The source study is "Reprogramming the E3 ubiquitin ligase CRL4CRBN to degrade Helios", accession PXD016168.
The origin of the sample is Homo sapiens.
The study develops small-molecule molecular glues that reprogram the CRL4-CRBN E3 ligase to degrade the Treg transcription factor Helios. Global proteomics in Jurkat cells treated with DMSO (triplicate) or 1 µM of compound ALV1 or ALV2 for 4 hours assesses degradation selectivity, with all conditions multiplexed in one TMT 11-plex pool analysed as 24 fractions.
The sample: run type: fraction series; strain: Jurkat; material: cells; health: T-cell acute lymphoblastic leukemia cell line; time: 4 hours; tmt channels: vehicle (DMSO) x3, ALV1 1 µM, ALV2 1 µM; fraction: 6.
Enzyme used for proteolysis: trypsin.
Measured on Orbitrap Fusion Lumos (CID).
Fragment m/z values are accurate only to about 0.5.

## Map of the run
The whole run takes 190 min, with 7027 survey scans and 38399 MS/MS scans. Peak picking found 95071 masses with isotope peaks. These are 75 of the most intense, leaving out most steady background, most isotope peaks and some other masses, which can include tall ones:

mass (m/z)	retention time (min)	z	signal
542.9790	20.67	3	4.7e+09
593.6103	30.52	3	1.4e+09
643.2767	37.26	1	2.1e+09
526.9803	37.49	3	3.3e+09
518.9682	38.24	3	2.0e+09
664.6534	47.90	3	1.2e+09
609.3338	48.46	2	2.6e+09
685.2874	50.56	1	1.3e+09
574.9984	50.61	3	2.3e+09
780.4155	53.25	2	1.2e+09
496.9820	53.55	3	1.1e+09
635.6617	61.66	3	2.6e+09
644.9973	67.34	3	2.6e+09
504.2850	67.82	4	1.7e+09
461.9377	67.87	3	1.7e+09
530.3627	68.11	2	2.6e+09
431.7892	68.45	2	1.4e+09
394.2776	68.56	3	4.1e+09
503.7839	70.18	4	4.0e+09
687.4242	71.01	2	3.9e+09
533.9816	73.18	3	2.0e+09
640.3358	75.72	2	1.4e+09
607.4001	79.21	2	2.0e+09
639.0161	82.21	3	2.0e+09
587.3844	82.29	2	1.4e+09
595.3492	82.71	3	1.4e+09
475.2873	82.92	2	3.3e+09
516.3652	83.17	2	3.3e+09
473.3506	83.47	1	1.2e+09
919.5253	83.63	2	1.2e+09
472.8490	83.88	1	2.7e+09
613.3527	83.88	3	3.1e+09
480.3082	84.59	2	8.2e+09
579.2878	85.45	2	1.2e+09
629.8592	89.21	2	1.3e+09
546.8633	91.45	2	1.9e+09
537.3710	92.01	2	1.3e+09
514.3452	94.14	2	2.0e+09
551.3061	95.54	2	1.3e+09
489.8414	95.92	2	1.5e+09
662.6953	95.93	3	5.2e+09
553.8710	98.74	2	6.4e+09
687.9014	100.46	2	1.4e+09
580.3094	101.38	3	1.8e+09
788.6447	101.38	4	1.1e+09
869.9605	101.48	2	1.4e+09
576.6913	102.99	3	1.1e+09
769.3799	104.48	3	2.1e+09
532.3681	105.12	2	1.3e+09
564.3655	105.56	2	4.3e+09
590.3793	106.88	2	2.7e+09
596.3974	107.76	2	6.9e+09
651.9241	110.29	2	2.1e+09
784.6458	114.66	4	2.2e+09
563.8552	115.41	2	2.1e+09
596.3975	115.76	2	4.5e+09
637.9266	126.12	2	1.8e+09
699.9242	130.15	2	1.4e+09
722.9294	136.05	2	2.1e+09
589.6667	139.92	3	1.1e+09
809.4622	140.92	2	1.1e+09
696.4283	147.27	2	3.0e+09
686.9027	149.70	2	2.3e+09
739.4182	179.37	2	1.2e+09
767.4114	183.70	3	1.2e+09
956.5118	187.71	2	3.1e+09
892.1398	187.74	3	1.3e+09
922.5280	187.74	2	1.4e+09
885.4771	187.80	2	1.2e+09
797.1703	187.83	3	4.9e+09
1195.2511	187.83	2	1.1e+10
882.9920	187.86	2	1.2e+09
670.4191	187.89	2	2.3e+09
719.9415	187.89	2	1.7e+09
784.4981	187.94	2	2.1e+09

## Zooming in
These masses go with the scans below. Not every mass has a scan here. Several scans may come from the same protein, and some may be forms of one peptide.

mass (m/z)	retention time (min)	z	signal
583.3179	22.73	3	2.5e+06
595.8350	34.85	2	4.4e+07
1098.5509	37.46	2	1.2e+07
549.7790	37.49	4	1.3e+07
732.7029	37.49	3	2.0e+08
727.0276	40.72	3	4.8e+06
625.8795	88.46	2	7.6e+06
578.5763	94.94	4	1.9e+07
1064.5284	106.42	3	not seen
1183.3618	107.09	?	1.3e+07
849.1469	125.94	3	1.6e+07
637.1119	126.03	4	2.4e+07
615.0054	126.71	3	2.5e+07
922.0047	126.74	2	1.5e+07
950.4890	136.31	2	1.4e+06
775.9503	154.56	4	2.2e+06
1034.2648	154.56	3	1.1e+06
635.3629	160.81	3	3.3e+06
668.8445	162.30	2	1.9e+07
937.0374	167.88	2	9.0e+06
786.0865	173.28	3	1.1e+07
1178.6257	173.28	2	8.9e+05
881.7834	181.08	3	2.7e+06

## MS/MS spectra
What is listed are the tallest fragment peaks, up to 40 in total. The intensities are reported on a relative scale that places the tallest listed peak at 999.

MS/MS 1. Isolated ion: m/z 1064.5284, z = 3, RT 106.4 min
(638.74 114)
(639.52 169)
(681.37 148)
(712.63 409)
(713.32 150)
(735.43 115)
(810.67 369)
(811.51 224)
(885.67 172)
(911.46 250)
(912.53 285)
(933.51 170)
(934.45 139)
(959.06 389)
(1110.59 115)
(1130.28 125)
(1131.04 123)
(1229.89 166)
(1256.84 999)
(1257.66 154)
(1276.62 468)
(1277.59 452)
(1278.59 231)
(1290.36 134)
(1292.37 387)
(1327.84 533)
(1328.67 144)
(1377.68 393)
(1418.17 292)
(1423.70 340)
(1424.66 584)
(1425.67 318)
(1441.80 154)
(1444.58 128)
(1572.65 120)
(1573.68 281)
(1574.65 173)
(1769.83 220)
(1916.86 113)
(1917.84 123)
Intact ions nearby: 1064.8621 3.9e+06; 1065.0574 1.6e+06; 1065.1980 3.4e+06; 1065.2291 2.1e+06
Candidate: DPVQVAAPSDHGVGIEPVFPENTENSEK[TMT6plex]
Posterior probability: 60%
Annotated peaks: y9+ at 1276.62; y9+ 13C at 1277.59; y10++ at 712.63; y12++ at 810.67; y10+ at 1423.70; b15-H2O++ at 713.32; b7+ at 681.37; b16+ at 1572.65; y9++ at 638.74

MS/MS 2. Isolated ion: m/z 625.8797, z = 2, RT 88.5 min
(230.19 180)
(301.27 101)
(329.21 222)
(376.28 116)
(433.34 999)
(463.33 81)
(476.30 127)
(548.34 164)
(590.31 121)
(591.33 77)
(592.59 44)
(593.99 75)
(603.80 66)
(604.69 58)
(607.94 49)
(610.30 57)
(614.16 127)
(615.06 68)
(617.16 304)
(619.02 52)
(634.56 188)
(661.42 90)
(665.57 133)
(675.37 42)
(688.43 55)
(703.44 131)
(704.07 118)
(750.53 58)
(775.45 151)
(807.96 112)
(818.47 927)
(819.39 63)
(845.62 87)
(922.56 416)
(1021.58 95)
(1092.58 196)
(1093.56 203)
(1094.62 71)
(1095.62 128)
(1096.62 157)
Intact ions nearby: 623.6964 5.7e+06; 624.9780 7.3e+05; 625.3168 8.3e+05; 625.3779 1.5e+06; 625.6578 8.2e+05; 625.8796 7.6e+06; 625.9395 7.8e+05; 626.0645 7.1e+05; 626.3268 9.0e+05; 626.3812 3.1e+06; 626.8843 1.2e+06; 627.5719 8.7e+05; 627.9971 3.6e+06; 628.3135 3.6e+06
Candidate: [TMT6plex]-VFNLDGK[TMT6plex]
Posterior probability: 99%
Annotated peaks: y2+ at 433.34; b5+ at 818.47; y6+ at 922.56; parent-H2O++ at 617.16; b1+ at 329.21; y3+ at 548.34; y5+ at 775.45; b4+ at 703.44; b2+ at 476.30; b3+ at 590.31; y1+ at 376.28; a1+ at 301.27; y4+ at 661.42; b5+ 13C at 819.39; a4+ at 675.37

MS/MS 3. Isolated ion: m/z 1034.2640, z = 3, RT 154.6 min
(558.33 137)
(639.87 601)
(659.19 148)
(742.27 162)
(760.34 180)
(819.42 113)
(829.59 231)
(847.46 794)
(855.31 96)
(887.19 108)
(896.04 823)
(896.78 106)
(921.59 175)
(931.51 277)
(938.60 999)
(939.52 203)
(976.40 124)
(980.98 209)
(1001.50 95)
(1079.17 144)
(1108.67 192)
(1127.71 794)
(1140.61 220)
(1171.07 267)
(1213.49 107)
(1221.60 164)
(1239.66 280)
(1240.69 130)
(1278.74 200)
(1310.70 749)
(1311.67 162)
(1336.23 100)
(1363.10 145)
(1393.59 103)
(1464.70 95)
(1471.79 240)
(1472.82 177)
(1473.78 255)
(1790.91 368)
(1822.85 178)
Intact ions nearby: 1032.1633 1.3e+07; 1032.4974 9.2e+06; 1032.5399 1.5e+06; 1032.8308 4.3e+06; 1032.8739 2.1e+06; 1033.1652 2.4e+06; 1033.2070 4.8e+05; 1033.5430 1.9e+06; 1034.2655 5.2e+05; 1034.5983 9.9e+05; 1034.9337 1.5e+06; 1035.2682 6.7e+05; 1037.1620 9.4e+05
Candidate: [TMT6plex]-SLQTTSPPVVAPGNEN[Deamidated]GLAVPVPLRK[TMT6plex]
Posterior probability: 98%
Annotated peaks: y6+ at 938.60; y15++ at 896.04; y14++ or b6+ at 847.46; y20++ at 1127.71; b11+ at 1310.70; y10++ at 639.87; y15+ at 1790.91; b10+ at 1239.66; y16++ or b17-H2O++ at 931.51; y21++ or b22-H2O++ at 1171.07; b9+ at 1140.61; y17++ at 980.98; y6+ 13C at 939.52; y10+ at 1278.74; y8+ at 1108.67; b5+ at 760.34; b16+ at 1822.85; y6-NH3+ at 921.59; y22++ or b10-H2O+ at 1221.60; b5-H2O+ or y4+ at 742.27; b11+ 13C at 1311.67; b4+ at 659.19; b25++ at 1363.10; y19++ at 1079.17; b3+ at 558.33; b10+ 13C at 1240.69; a6+ or y13++ at 819.42; y24++ at 1336.23; b13+ at 1464.70

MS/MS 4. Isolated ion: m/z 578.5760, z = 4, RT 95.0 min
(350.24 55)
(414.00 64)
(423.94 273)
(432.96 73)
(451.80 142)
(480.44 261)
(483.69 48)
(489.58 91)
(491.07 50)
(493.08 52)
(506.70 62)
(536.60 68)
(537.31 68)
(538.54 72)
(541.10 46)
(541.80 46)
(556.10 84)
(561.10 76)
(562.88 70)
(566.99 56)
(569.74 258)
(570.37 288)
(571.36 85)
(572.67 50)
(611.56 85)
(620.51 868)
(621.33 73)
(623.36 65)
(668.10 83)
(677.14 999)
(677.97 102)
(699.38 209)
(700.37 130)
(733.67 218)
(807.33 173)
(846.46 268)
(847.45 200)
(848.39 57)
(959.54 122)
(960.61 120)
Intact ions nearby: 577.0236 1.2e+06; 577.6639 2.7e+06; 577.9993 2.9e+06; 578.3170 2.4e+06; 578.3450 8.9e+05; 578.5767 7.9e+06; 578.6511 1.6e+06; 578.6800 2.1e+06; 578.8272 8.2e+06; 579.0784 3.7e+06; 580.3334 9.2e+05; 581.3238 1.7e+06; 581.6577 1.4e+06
Candidate: [TMT6plex]-LEVQFIITGTNHHSEK[TMT6plex]
Posterior probability: 99%
Annotated peaks: y10++ at 677.14; y9++ at 620.51; b5++ at 423.94; b5+ at 846.46; b6++ at 480.44; y8++ at 569.74; y11++ at 733.67; b4+ at 699.38; y12++ at 807.33; y10+++ at 451.80; b6+ at 959.54; y11+++ at 489.58; y9+++ at 414.00

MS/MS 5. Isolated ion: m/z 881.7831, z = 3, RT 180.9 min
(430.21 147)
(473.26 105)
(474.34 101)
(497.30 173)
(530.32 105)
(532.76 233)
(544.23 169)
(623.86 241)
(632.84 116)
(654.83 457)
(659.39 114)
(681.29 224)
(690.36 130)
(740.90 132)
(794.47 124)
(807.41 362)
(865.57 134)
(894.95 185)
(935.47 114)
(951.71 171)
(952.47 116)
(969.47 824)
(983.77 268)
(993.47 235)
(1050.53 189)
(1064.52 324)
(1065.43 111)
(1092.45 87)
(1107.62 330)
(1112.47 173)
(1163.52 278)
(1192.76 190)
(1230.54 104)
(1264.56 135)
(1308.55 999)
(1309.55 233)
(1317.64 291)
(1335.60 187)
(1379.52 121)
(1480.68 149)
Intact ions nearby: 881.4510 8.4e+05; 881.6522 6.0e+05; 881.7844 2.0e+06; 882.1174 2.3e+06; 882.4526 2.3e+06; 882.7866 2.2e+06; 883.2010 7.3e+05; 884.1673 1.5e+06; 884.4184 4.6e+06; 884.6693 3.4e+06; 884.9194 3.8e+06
Candidate: [TMT6plex]-VWYEWAVTAPVC[Carbamidomethyl]SAIHNPTGR
Posterior probability: 99%
Annotated peaks: y12+ at 1308.55; y12++ at 654.83; b4+ at 807.41; b17++ at 1107.62; b6+ at 1064.52; b9-H2O+ at 1317.64; b7+ at 1163.52; y18++ at 983.77; b5+ at 993.47; b6++ at 532.76; y12+ 13C at 1309.55; y6+ at 681.29; b16++ at 1050.53; b9+ at 1335.60; b2-H2O+ at 497.30; y10+ at 1112.47; y5+ at 544.23; y14+ at 1480.68; y4+ at 430.21; b8+ at 1264.56; y14++ at 740.90; y13++ at 690.36; y7+ at 794.47; y13+ at 1379.52; y9+ at 952.47; b8++ at 632.84; y9-NH3+ at 935.47; b6+ 13C at 1065.43

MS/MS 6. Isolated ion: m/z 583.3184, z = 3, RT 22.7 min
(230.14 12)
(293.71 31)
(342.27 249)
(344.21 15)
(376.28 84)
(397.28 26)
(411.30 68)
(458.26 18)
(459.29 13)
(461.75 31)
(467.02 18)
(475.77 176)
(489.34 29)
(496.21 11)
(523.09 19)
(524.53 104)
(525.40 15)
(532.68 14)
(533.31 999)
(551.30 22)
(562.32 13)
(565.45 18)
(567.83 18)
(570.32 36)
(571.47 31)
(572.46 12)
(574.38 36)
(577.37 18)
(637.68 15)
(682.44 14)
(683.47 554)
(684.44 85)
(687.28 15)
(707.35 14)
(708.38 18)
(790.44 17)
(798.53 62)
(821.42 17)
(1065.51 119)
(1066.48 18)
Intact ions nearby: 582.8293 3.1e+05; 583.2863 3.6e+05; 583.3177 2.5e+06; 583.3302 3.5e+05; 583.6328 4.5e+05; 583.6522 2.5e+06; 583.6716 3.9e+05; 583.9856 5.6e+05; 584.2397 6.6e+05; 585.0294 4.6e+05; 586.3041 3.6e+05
Candidate: [TMT6plex]-NPENHEDPPLK[TMT6plex]
Posterior probability: 99%
Annotated peaks: y4+ at 683.47; y4++ at 342.27; b6++ at 475.77; b7+ at 1065.51; b7-H2O++ or y7-NH3++ at 524.53; y1+ at 376.28; b5++ at 411.30; y5+ at 798.53; b3+ at 570.32; y3++ at 293.71; y2+ at 489.34; b7+ 13C at 1066.48; b5+ at 821.42

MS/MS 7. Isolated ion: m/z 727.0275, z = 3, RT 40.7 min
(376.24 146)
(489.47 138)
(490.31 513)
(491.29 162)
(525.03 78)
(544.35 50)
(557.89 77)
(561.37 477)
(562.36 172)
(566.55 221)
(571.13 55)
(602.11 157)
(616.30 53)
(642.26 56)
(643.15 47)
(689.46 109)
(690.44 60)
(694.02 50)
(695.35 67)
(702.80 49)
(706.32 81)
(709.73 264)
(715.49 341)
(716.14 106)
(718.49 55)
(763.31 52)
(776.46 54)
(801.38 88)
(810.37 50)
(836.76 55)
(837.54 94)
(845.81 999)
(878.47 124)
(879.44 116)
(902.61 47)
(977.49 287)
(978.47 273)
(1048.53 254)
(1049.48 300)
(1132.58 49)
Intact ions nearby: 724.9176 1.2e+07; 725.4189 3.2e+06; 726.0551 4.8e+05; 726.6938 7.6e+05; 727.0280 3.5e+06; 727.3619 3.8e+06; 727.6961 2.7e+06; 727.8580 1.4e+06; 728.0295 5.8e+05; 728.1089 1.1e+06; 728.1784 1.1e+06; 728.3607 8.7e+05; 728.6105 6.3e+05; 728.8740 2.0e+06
Candidate: [TMT6plex]-QEEFDVANN[Ammonia-loss]GSSQANK[TMT6plex]
Posterior probability: 35%
Other contenders: [TMT6plex]-QEEFDVAN[Ammonia-loss]NGSSQANK[TMT6plex], probability 35%
Annotated peaks, taking the likeliest candidate: b14++ at 845.81; y2+ at 490.31; y3+ at 561.37; b6+ at 977.49; b7+ at 1048.53; y9++ at 566.55; y3+ 13C at 562.36; y2+ 13C at 491.29; y10++ at 602.11; y1+ at 376.24; b6++ at 489.47; b5+ at 878.47; y4+ at 689.46; y4+ 13C at 690.44; y5+ at 776.46; b3+ at 616.30; b4+ at 763.31; y3-NH3+ at 544.35; b11++ at 702.80

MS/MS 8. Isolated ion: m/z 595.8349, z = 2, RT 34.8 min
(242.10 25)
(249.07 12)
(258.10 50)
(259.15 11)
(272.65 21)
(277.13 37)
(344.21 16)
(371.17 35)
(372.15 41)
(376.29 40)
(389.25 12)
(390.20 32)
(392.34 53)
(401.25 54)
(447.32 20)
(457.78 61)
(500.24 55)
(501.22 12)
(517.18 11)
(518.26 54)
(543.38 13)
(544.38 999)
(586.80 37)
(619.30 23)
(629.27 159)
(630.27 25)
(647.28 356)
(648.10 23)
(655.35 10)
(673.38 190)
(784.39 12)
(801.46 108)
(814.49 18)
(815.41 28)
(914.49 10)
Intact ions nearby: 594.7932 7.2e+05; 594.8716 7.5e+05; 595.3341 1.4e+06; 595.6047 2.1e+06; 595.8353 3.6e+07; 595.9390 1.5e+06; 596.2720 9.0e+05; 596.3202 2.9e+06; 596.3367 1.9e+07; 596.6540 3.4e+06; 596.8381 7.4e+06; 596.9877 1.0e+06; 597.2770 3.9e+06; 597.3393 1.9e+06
Candidate: EFIQEPAK[TMT6plex]
Posterior probability: 99%
Annotated peaks: y3+ at 544.38; b5+ at 647.28; y4+ at 673.38; b5-H2O+ at 629.27; y5+ at 801.46; y6++ at 457.78; b4-H2O+ at 500.24; b4+ at 518.26; y5++ at 401.25; y5-H2O++ at 392.34; b3-H2O+ at 372.15; y1+ at 376.29; parent-H2O++ at 586.80; b2+ at 277.13; b3+ at 390.20; b7+ at 815.41; a5+ at 619.30; b5+ 13C at 648.10; y2+ at 447.32

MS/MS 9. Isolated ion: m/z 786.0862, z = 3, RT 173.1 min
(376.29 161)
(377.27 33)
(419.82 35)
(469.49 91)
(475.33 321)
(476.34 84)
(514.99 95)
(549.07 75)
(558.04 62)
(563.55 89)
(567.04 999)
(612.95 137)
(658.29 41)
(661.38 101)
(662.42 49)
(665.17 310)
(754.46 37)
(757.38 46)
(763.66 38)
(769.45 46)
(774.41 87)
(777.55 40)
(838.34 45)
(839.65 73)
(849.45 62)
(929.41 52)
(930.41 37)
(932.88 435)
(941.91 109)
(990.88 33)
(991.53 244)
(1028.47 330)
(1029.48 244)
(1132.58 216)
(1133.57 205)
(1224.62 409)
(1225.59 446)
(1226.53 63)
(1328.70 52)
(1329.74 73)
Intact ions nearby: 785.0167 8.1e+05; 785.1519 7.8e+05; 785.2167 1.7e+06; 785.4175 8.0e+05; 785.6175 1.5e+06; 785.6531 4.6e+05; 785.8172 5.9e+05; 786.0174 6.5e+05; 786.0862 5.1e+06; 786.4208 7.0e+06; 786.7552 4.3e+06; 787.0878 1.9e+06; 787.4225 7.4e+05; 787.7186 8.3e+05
Candidate: [TMT6plex]-QTFYC[Carbamidomethyl]VPVPGESTWVK[TMT6plex]
Posterior probability: 99%
Annotated peaks: y8++ at 567.04; b14-H2O++ at 932.88; b8+ at 1224.62; b6+ at 1028.47; y2+ at 475.33; y10++ at 665.17; b6+ 13C at 1029.48; y8+ at 1132.58; y1+ at 376.29; b8++ at 612.95; b14++ at 941.91; y3+ at 661.38; b6++ at 514.99; b7++ at 563.55; y2+ 13C at 476.34; y5+ at 849.45; y10+ at 1328.70; b5+ at 929.41; y3+ 13C at 662.42; b4+ at 769.45; b5+ 13C at 930.41; b11++ at 754.46; y1+ 13C at 377.27

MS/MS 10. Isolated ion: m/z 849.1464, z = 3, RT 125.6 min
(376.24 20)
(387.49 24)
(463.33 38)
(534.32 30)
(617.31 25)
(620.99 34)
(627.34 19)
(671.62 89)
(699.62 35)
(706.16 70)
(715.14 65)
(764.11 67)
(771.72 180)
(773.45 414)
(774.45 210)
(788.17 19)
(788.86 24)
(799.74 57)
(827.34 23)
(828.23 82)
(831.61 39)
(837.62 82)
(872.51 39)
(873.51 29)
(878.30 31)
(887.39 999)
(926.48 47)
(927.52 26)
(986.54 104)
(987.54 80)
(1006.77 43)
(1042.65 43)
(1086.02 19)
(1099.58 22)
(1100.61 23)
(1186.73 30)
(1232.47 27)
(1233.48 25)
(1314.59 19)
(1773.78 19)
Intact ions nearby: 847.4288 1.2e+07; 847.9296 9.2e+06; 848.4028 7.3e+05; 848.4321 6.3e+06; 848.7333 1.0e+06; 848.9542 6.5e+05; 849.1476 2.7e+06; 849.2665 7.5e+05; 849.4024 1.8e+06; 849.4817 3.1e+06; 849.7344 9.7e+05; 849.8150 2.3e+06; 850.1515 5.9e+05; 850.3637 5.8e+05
Candidate: [TMT6plex]-AELAAAAVGSSTTSINVPAAASK[TMT6plex]
Posterior probability: 90%
Annotated peaks: b17++ at 887.39; y6+ at 773.45; y6+ 13C at 774.45; b15-H2O++ at 771.72; y8+ at 986.54; b13-H2O++ at 671.62; b16++ at 837.62; b16-H2O++ at 828.23; y8+ 13C at 987.54; b8+ at 926.48; b20++ at 1006.77; y7+ at 872.51; y2+ at 463.33; b12-H2O++ at 620.99; y3+ at 534.32; y10+ at 1186.73; b8+ 13C at 927.52; y6++ at 387.49; b7+ at 827.34; y9+ at 1099.58; y1+ at 376.24

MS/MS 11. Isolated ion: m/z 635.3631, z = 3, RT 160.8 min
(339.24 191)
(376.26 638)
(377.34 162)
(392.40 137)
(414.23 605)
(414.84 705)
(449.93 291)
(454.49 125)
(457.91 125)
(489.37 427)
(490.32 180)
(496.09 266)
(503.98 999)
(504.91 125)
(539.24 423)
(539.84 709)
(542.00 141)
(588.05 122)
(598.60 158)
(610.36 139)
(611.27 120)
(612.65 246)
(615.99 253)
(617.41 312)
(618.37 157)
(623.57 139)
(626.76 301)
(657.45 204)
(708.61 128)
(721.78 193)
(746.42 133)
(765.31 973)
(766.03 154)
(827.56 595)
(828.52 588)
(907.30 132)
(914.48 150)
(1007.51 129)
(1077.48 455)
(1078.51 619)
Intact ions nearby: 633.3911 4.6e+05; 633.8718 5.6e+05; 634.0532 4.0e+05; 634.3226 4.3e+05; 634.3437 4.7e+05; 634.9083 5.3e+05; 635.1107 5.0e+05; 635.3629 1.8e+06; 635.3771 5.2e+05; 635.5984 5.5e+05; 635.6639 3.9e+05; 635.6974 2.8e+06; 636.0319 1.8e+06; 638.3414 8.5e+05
Candidate: [TMT6plex]-SC[Carbamidomethyl]PFADVAPLQLK[TMT6plex]
Posterior probability: 99%
Annotated peaks: b7++ at 503.98; b12++ at 765.31; y1+ at 376.26; y5++ at 414.23; y5+ at 827.56; b8+ at 1077.48; y2+ at 489.37; b8++ at 539.24; y3+ at 617.41; y6++ at 449.93; y2+ 13C at 490.32; y1+ 13C at 377.34; y3+ 13C at 618.37; b6+ at 907.30; b11++ at 708.61; b6++ at 454.49; b9++ at 588.05

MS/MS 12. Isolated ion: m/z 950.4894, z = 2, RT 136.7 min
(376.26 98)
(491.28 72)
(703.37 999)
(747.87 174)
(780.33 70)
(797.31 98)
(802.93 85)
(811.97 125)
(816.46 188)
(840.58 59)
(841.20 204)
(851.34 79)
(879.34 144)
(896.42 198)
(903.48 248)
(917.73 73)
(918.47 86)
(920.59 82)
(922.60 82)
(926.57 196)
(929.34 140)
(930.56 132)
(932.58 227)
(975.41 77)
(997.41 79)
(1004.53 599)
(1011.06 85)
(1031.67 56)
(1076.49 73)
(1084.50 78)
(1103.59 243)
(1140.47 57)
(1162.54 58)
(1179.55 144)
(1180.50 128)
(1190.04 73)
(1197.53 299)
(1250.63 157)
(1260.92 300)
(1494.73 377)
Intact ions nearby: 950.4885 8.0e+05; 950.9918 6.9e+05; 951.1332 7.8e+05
Candidate: YNQPFFVTSLPDDK[TMT6plex]
Posterior probability: 99%
Annotated peaks: y4+ at 703.37; y7+ at 1004.53; y11+ at 1494.73; b10+ at 1197.53; y6+ at 903.48; y8+ at 1103.59; b7+ at 896.42; y5+ at 816.46; y11++ at 747.87; y9+ at 1250.63; b10-H2O+ at 1179.55; b7-NH3+ at 879.34; y12++ at 811.97; b6+ at 797.31; y1+ at 376.26; y12-H2O++ at 802.93; b8+ at 997.41; b9+ at 1084.50; y2+ at 491.28; b6-NH3+ at 780.33

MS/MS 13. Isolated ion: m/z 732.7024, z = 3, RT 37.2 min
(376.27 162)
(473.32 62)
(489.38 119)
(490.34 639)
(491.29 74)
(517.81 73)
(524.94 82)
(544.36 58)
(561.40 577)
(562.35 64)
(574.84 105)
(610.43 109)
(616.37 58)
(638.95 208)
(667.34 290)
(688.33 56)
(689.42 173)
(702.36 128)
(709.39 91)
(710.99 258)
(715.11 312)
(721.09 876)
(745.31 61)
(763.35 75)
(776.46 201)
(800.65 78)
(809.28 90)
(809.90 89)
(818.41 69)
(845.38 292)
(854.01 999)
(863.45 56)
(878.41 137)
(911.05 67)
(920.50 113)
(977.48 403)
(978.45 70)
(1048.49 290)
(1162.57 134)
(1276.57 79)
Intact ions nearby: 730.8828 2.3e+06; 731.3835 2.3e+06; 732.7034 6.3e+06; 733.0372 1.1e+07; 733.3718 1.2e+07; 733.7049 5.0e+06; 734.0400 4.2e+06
Candidate: [TMT6plex]-QEEFDVANNGSSQANK[TMT6plex]
Posterior probability: 99%
Annotated peaks: b14++ at 854.01; y2+ at 490.34; y3+ at 561.40; b6+ at 977.48; b10++ at 667.34; b7+ at 1048.49; b11++ at 710.99; b9++ at 638.95; y5+ at 776.46; y4+ at 689.42; y1+ at 376.27; b5+ at 878.41; b8+ at 1162.57; b6++ at 489.38; y7+ at 920.50; y10++ at 610.43; y9++ at 574.84; b13-H2O++ at 809.28; b7++ at 524.94; b9+ at 1276.57; b4+ at 763.35; y2+ 13C at 491.29; y8++ at 517.81; b6+ 13C at 978.45; b13++ at 818.41; y3+ 13C at 562.35; y2-NH3+ at 473.32; y3-NH3+ at 544.36; b3+ at 616.37; y6+ at 863.45

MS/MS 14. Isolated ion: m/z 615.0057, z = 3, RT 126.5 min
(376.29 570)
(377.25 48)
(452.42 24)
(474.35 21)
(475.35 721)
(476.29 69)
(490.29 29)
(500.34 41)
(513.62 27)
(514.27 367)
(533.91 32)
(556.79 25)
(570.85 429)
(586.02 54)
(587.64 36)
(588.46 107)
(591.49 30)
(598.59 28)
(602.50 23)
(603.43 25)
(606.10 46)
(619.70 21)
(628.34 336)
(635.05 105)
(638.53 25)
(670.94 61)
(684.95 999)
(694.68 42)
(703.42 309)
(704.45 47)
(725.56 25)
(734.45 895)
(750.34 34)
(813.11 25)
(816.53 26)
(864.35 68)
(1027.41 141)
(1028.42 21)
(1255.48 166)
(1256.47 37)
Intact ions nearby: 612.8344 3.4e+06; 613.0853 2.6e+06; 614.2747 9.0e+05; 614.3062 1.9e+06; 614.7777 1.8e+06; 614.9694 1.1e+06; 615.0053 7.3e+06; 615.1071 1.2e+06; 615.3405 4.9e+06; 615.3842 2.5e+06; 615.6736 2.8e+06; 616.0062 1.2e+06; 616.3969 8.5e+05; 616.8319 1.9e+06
Candidate: [TMT6plex]-NNYENYIDIVK[TMT6plex]
Posterior probability: 99%
Annotated peaks: b9++ at 684.95; b10++ at 734.45; y2+ at 475.35; y1+ at 376.29; b7++ at 570.85; b6++ at 514.27; b8++ at 628.34; y4+ at 703.42; b8+ at 1255.48; b6+ at 1027.41; y3+ at 588.46; y2+ 13C at 476.29; b5+ at 864.35; y1+ 13C at 377.25; y4+ 13C at 704.45; b8+ 13C at 1256.47; y6++ at 490.29; y5+ at 816.53; b6+ 13C at 1028.42

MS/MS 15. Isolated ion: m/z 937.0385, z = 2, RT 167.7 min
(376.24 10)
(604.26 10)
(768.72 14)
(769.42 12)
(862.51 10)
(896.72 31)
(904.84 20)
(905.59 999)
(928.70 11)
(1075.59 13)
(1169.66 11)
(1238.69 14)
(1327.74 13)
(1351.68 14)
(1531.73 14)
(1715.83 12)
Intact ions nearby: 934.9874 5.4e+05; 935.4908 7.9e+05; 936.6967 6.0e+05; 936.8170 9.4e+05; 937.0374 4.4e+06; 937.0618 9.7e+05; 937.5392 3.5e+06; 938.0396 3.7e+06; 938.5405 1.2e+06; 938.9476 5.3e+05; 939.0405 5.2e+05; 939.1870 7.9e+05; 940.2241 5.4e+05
Candidate: [TMT6plex]-LGFGTGVNVYLM[Oxidation]K[TMT6plex]
Posterior probability: 60%
Annotated peaks: y1+ at 376.24

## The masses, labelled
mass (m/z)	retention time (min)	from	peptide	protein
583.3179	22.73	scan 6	[TMT6plex]-NPENHEDPPLK[TMT6plex]	TRMT5
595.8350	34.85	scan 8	EFIQEPAK[TMT6plex]	PRMT5
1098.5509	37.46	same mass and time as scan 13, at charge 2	[TMT6plex]-QEEFDVANNGSSQANK[TMT6plex]	TPP2
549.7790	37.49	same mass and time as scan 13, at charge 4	[TMT6plex]-QEEFDVANNGSSQANK[TMT6plex]	TPP2
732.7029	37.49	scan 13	[TMT6plex]-QEEFDVANNGSSQANK[TMT6plex]	TPP2
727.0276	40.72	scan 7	[TMT6plex]-QEEFDVANN[Ammonia-loss]GSSQANK[TMT6plex] (only a guess)	TPP2, if the peptide is right
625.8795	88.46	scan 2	[TMT6plex]-VFNLDGK[TMT6plex]	TRMT5
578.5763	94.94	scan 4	[TMT6plex]-LEVQFIITGTNHHSEK[TMT6plex]	PRMT5
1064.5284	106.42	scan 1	DPVQVAAPSDHGVGIEPVFPENTENSEK[TMT6plex] (uncertain)	TPP2, if the peptide is right
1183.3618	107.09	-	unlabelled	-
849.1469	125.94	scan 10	[TMT6plex]-AELAAAAVGSSTTSINVPAAASK[TMT6plex]	TUBGCP2
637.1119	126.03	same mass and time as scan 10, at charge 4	[TMT6plex]-AELAAAAVGSSTTSINVPAAASK[TMT6plex]	TUBGCP2
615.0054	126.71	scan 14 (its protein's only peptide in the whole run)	[TMT6plex]-NNYENYIDIVK[TMT6plex]	NOL9 (rests on one peptide)
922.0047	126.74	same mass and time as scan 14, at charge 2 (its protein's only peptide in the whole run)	[TMT6plex]-NNYENYIDIVK[TMT6plex]	NOL9 (rests on one peptide)
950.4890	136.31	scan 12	YNQPFFVTSLPDDK[TMT6plex]	TPP2
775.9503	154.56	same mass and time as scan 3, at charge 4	[TMT6plex]-SLQTTSPPVVAPGNEN[Deamidated]GLAVPVPLRK[TMT6plex]	STK10
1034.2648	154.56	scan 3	[TMT6plex]-SLQTTSPPVVAPGNEN[Deamidated]GLAVPVPLRK[TMT6plex]	STK10
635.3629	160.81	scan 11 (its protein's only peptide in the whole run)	[TMT6plex]-SC[Carbamidomethyl]PFADVAPLQLK[TMT6plex]	SIVA1 (rests on one peptide)
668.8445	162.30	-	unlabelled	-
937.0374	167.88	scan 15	[TMT6plex]-LGFGTGVNVYLM[Oxidation]K[TMT6plex] (uncertain)	PBK, if the peptide is right
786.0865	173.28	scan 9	[TMT6plex]-QTFYC[Carbamidomethyl]VPVPGESTWVK[TMT6plex]	MCMBP
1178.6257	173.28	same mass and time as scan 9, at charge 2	[TMT6plex]-QTFYC[Carbamidomethyl]VPVPGESTWVK[TMT6plex]	MCMBP
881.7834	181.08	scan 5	[TMT6plex]-VWYEWAVTAPVC[Carbamidomethyl]SAIHNPTGR	PRMT5

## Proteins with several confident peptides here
- Scans 2 and 6: 2 peptides of tRNA (guanine(37)-N(1))-methyltransferase (TRMT5, Q32P41). These scans cover residues 351-357 and 480-490 of its 509 residues.
- Scans 4, 5 and 8: 3 peptides of Protein arginine N-methyltransferase 5 (PRMT5, O14744). These scans cover residues 53-60, 260-275 and 611-631 of its 637 residues.
- Scans 12 and 13: 2 peptides of Tripeptidyl-peptidase 2 (TPP2, P29144). These scans cover residues 153-168 and 945-958 of its 1249 residues. Scans 1 and 7 may belong here too.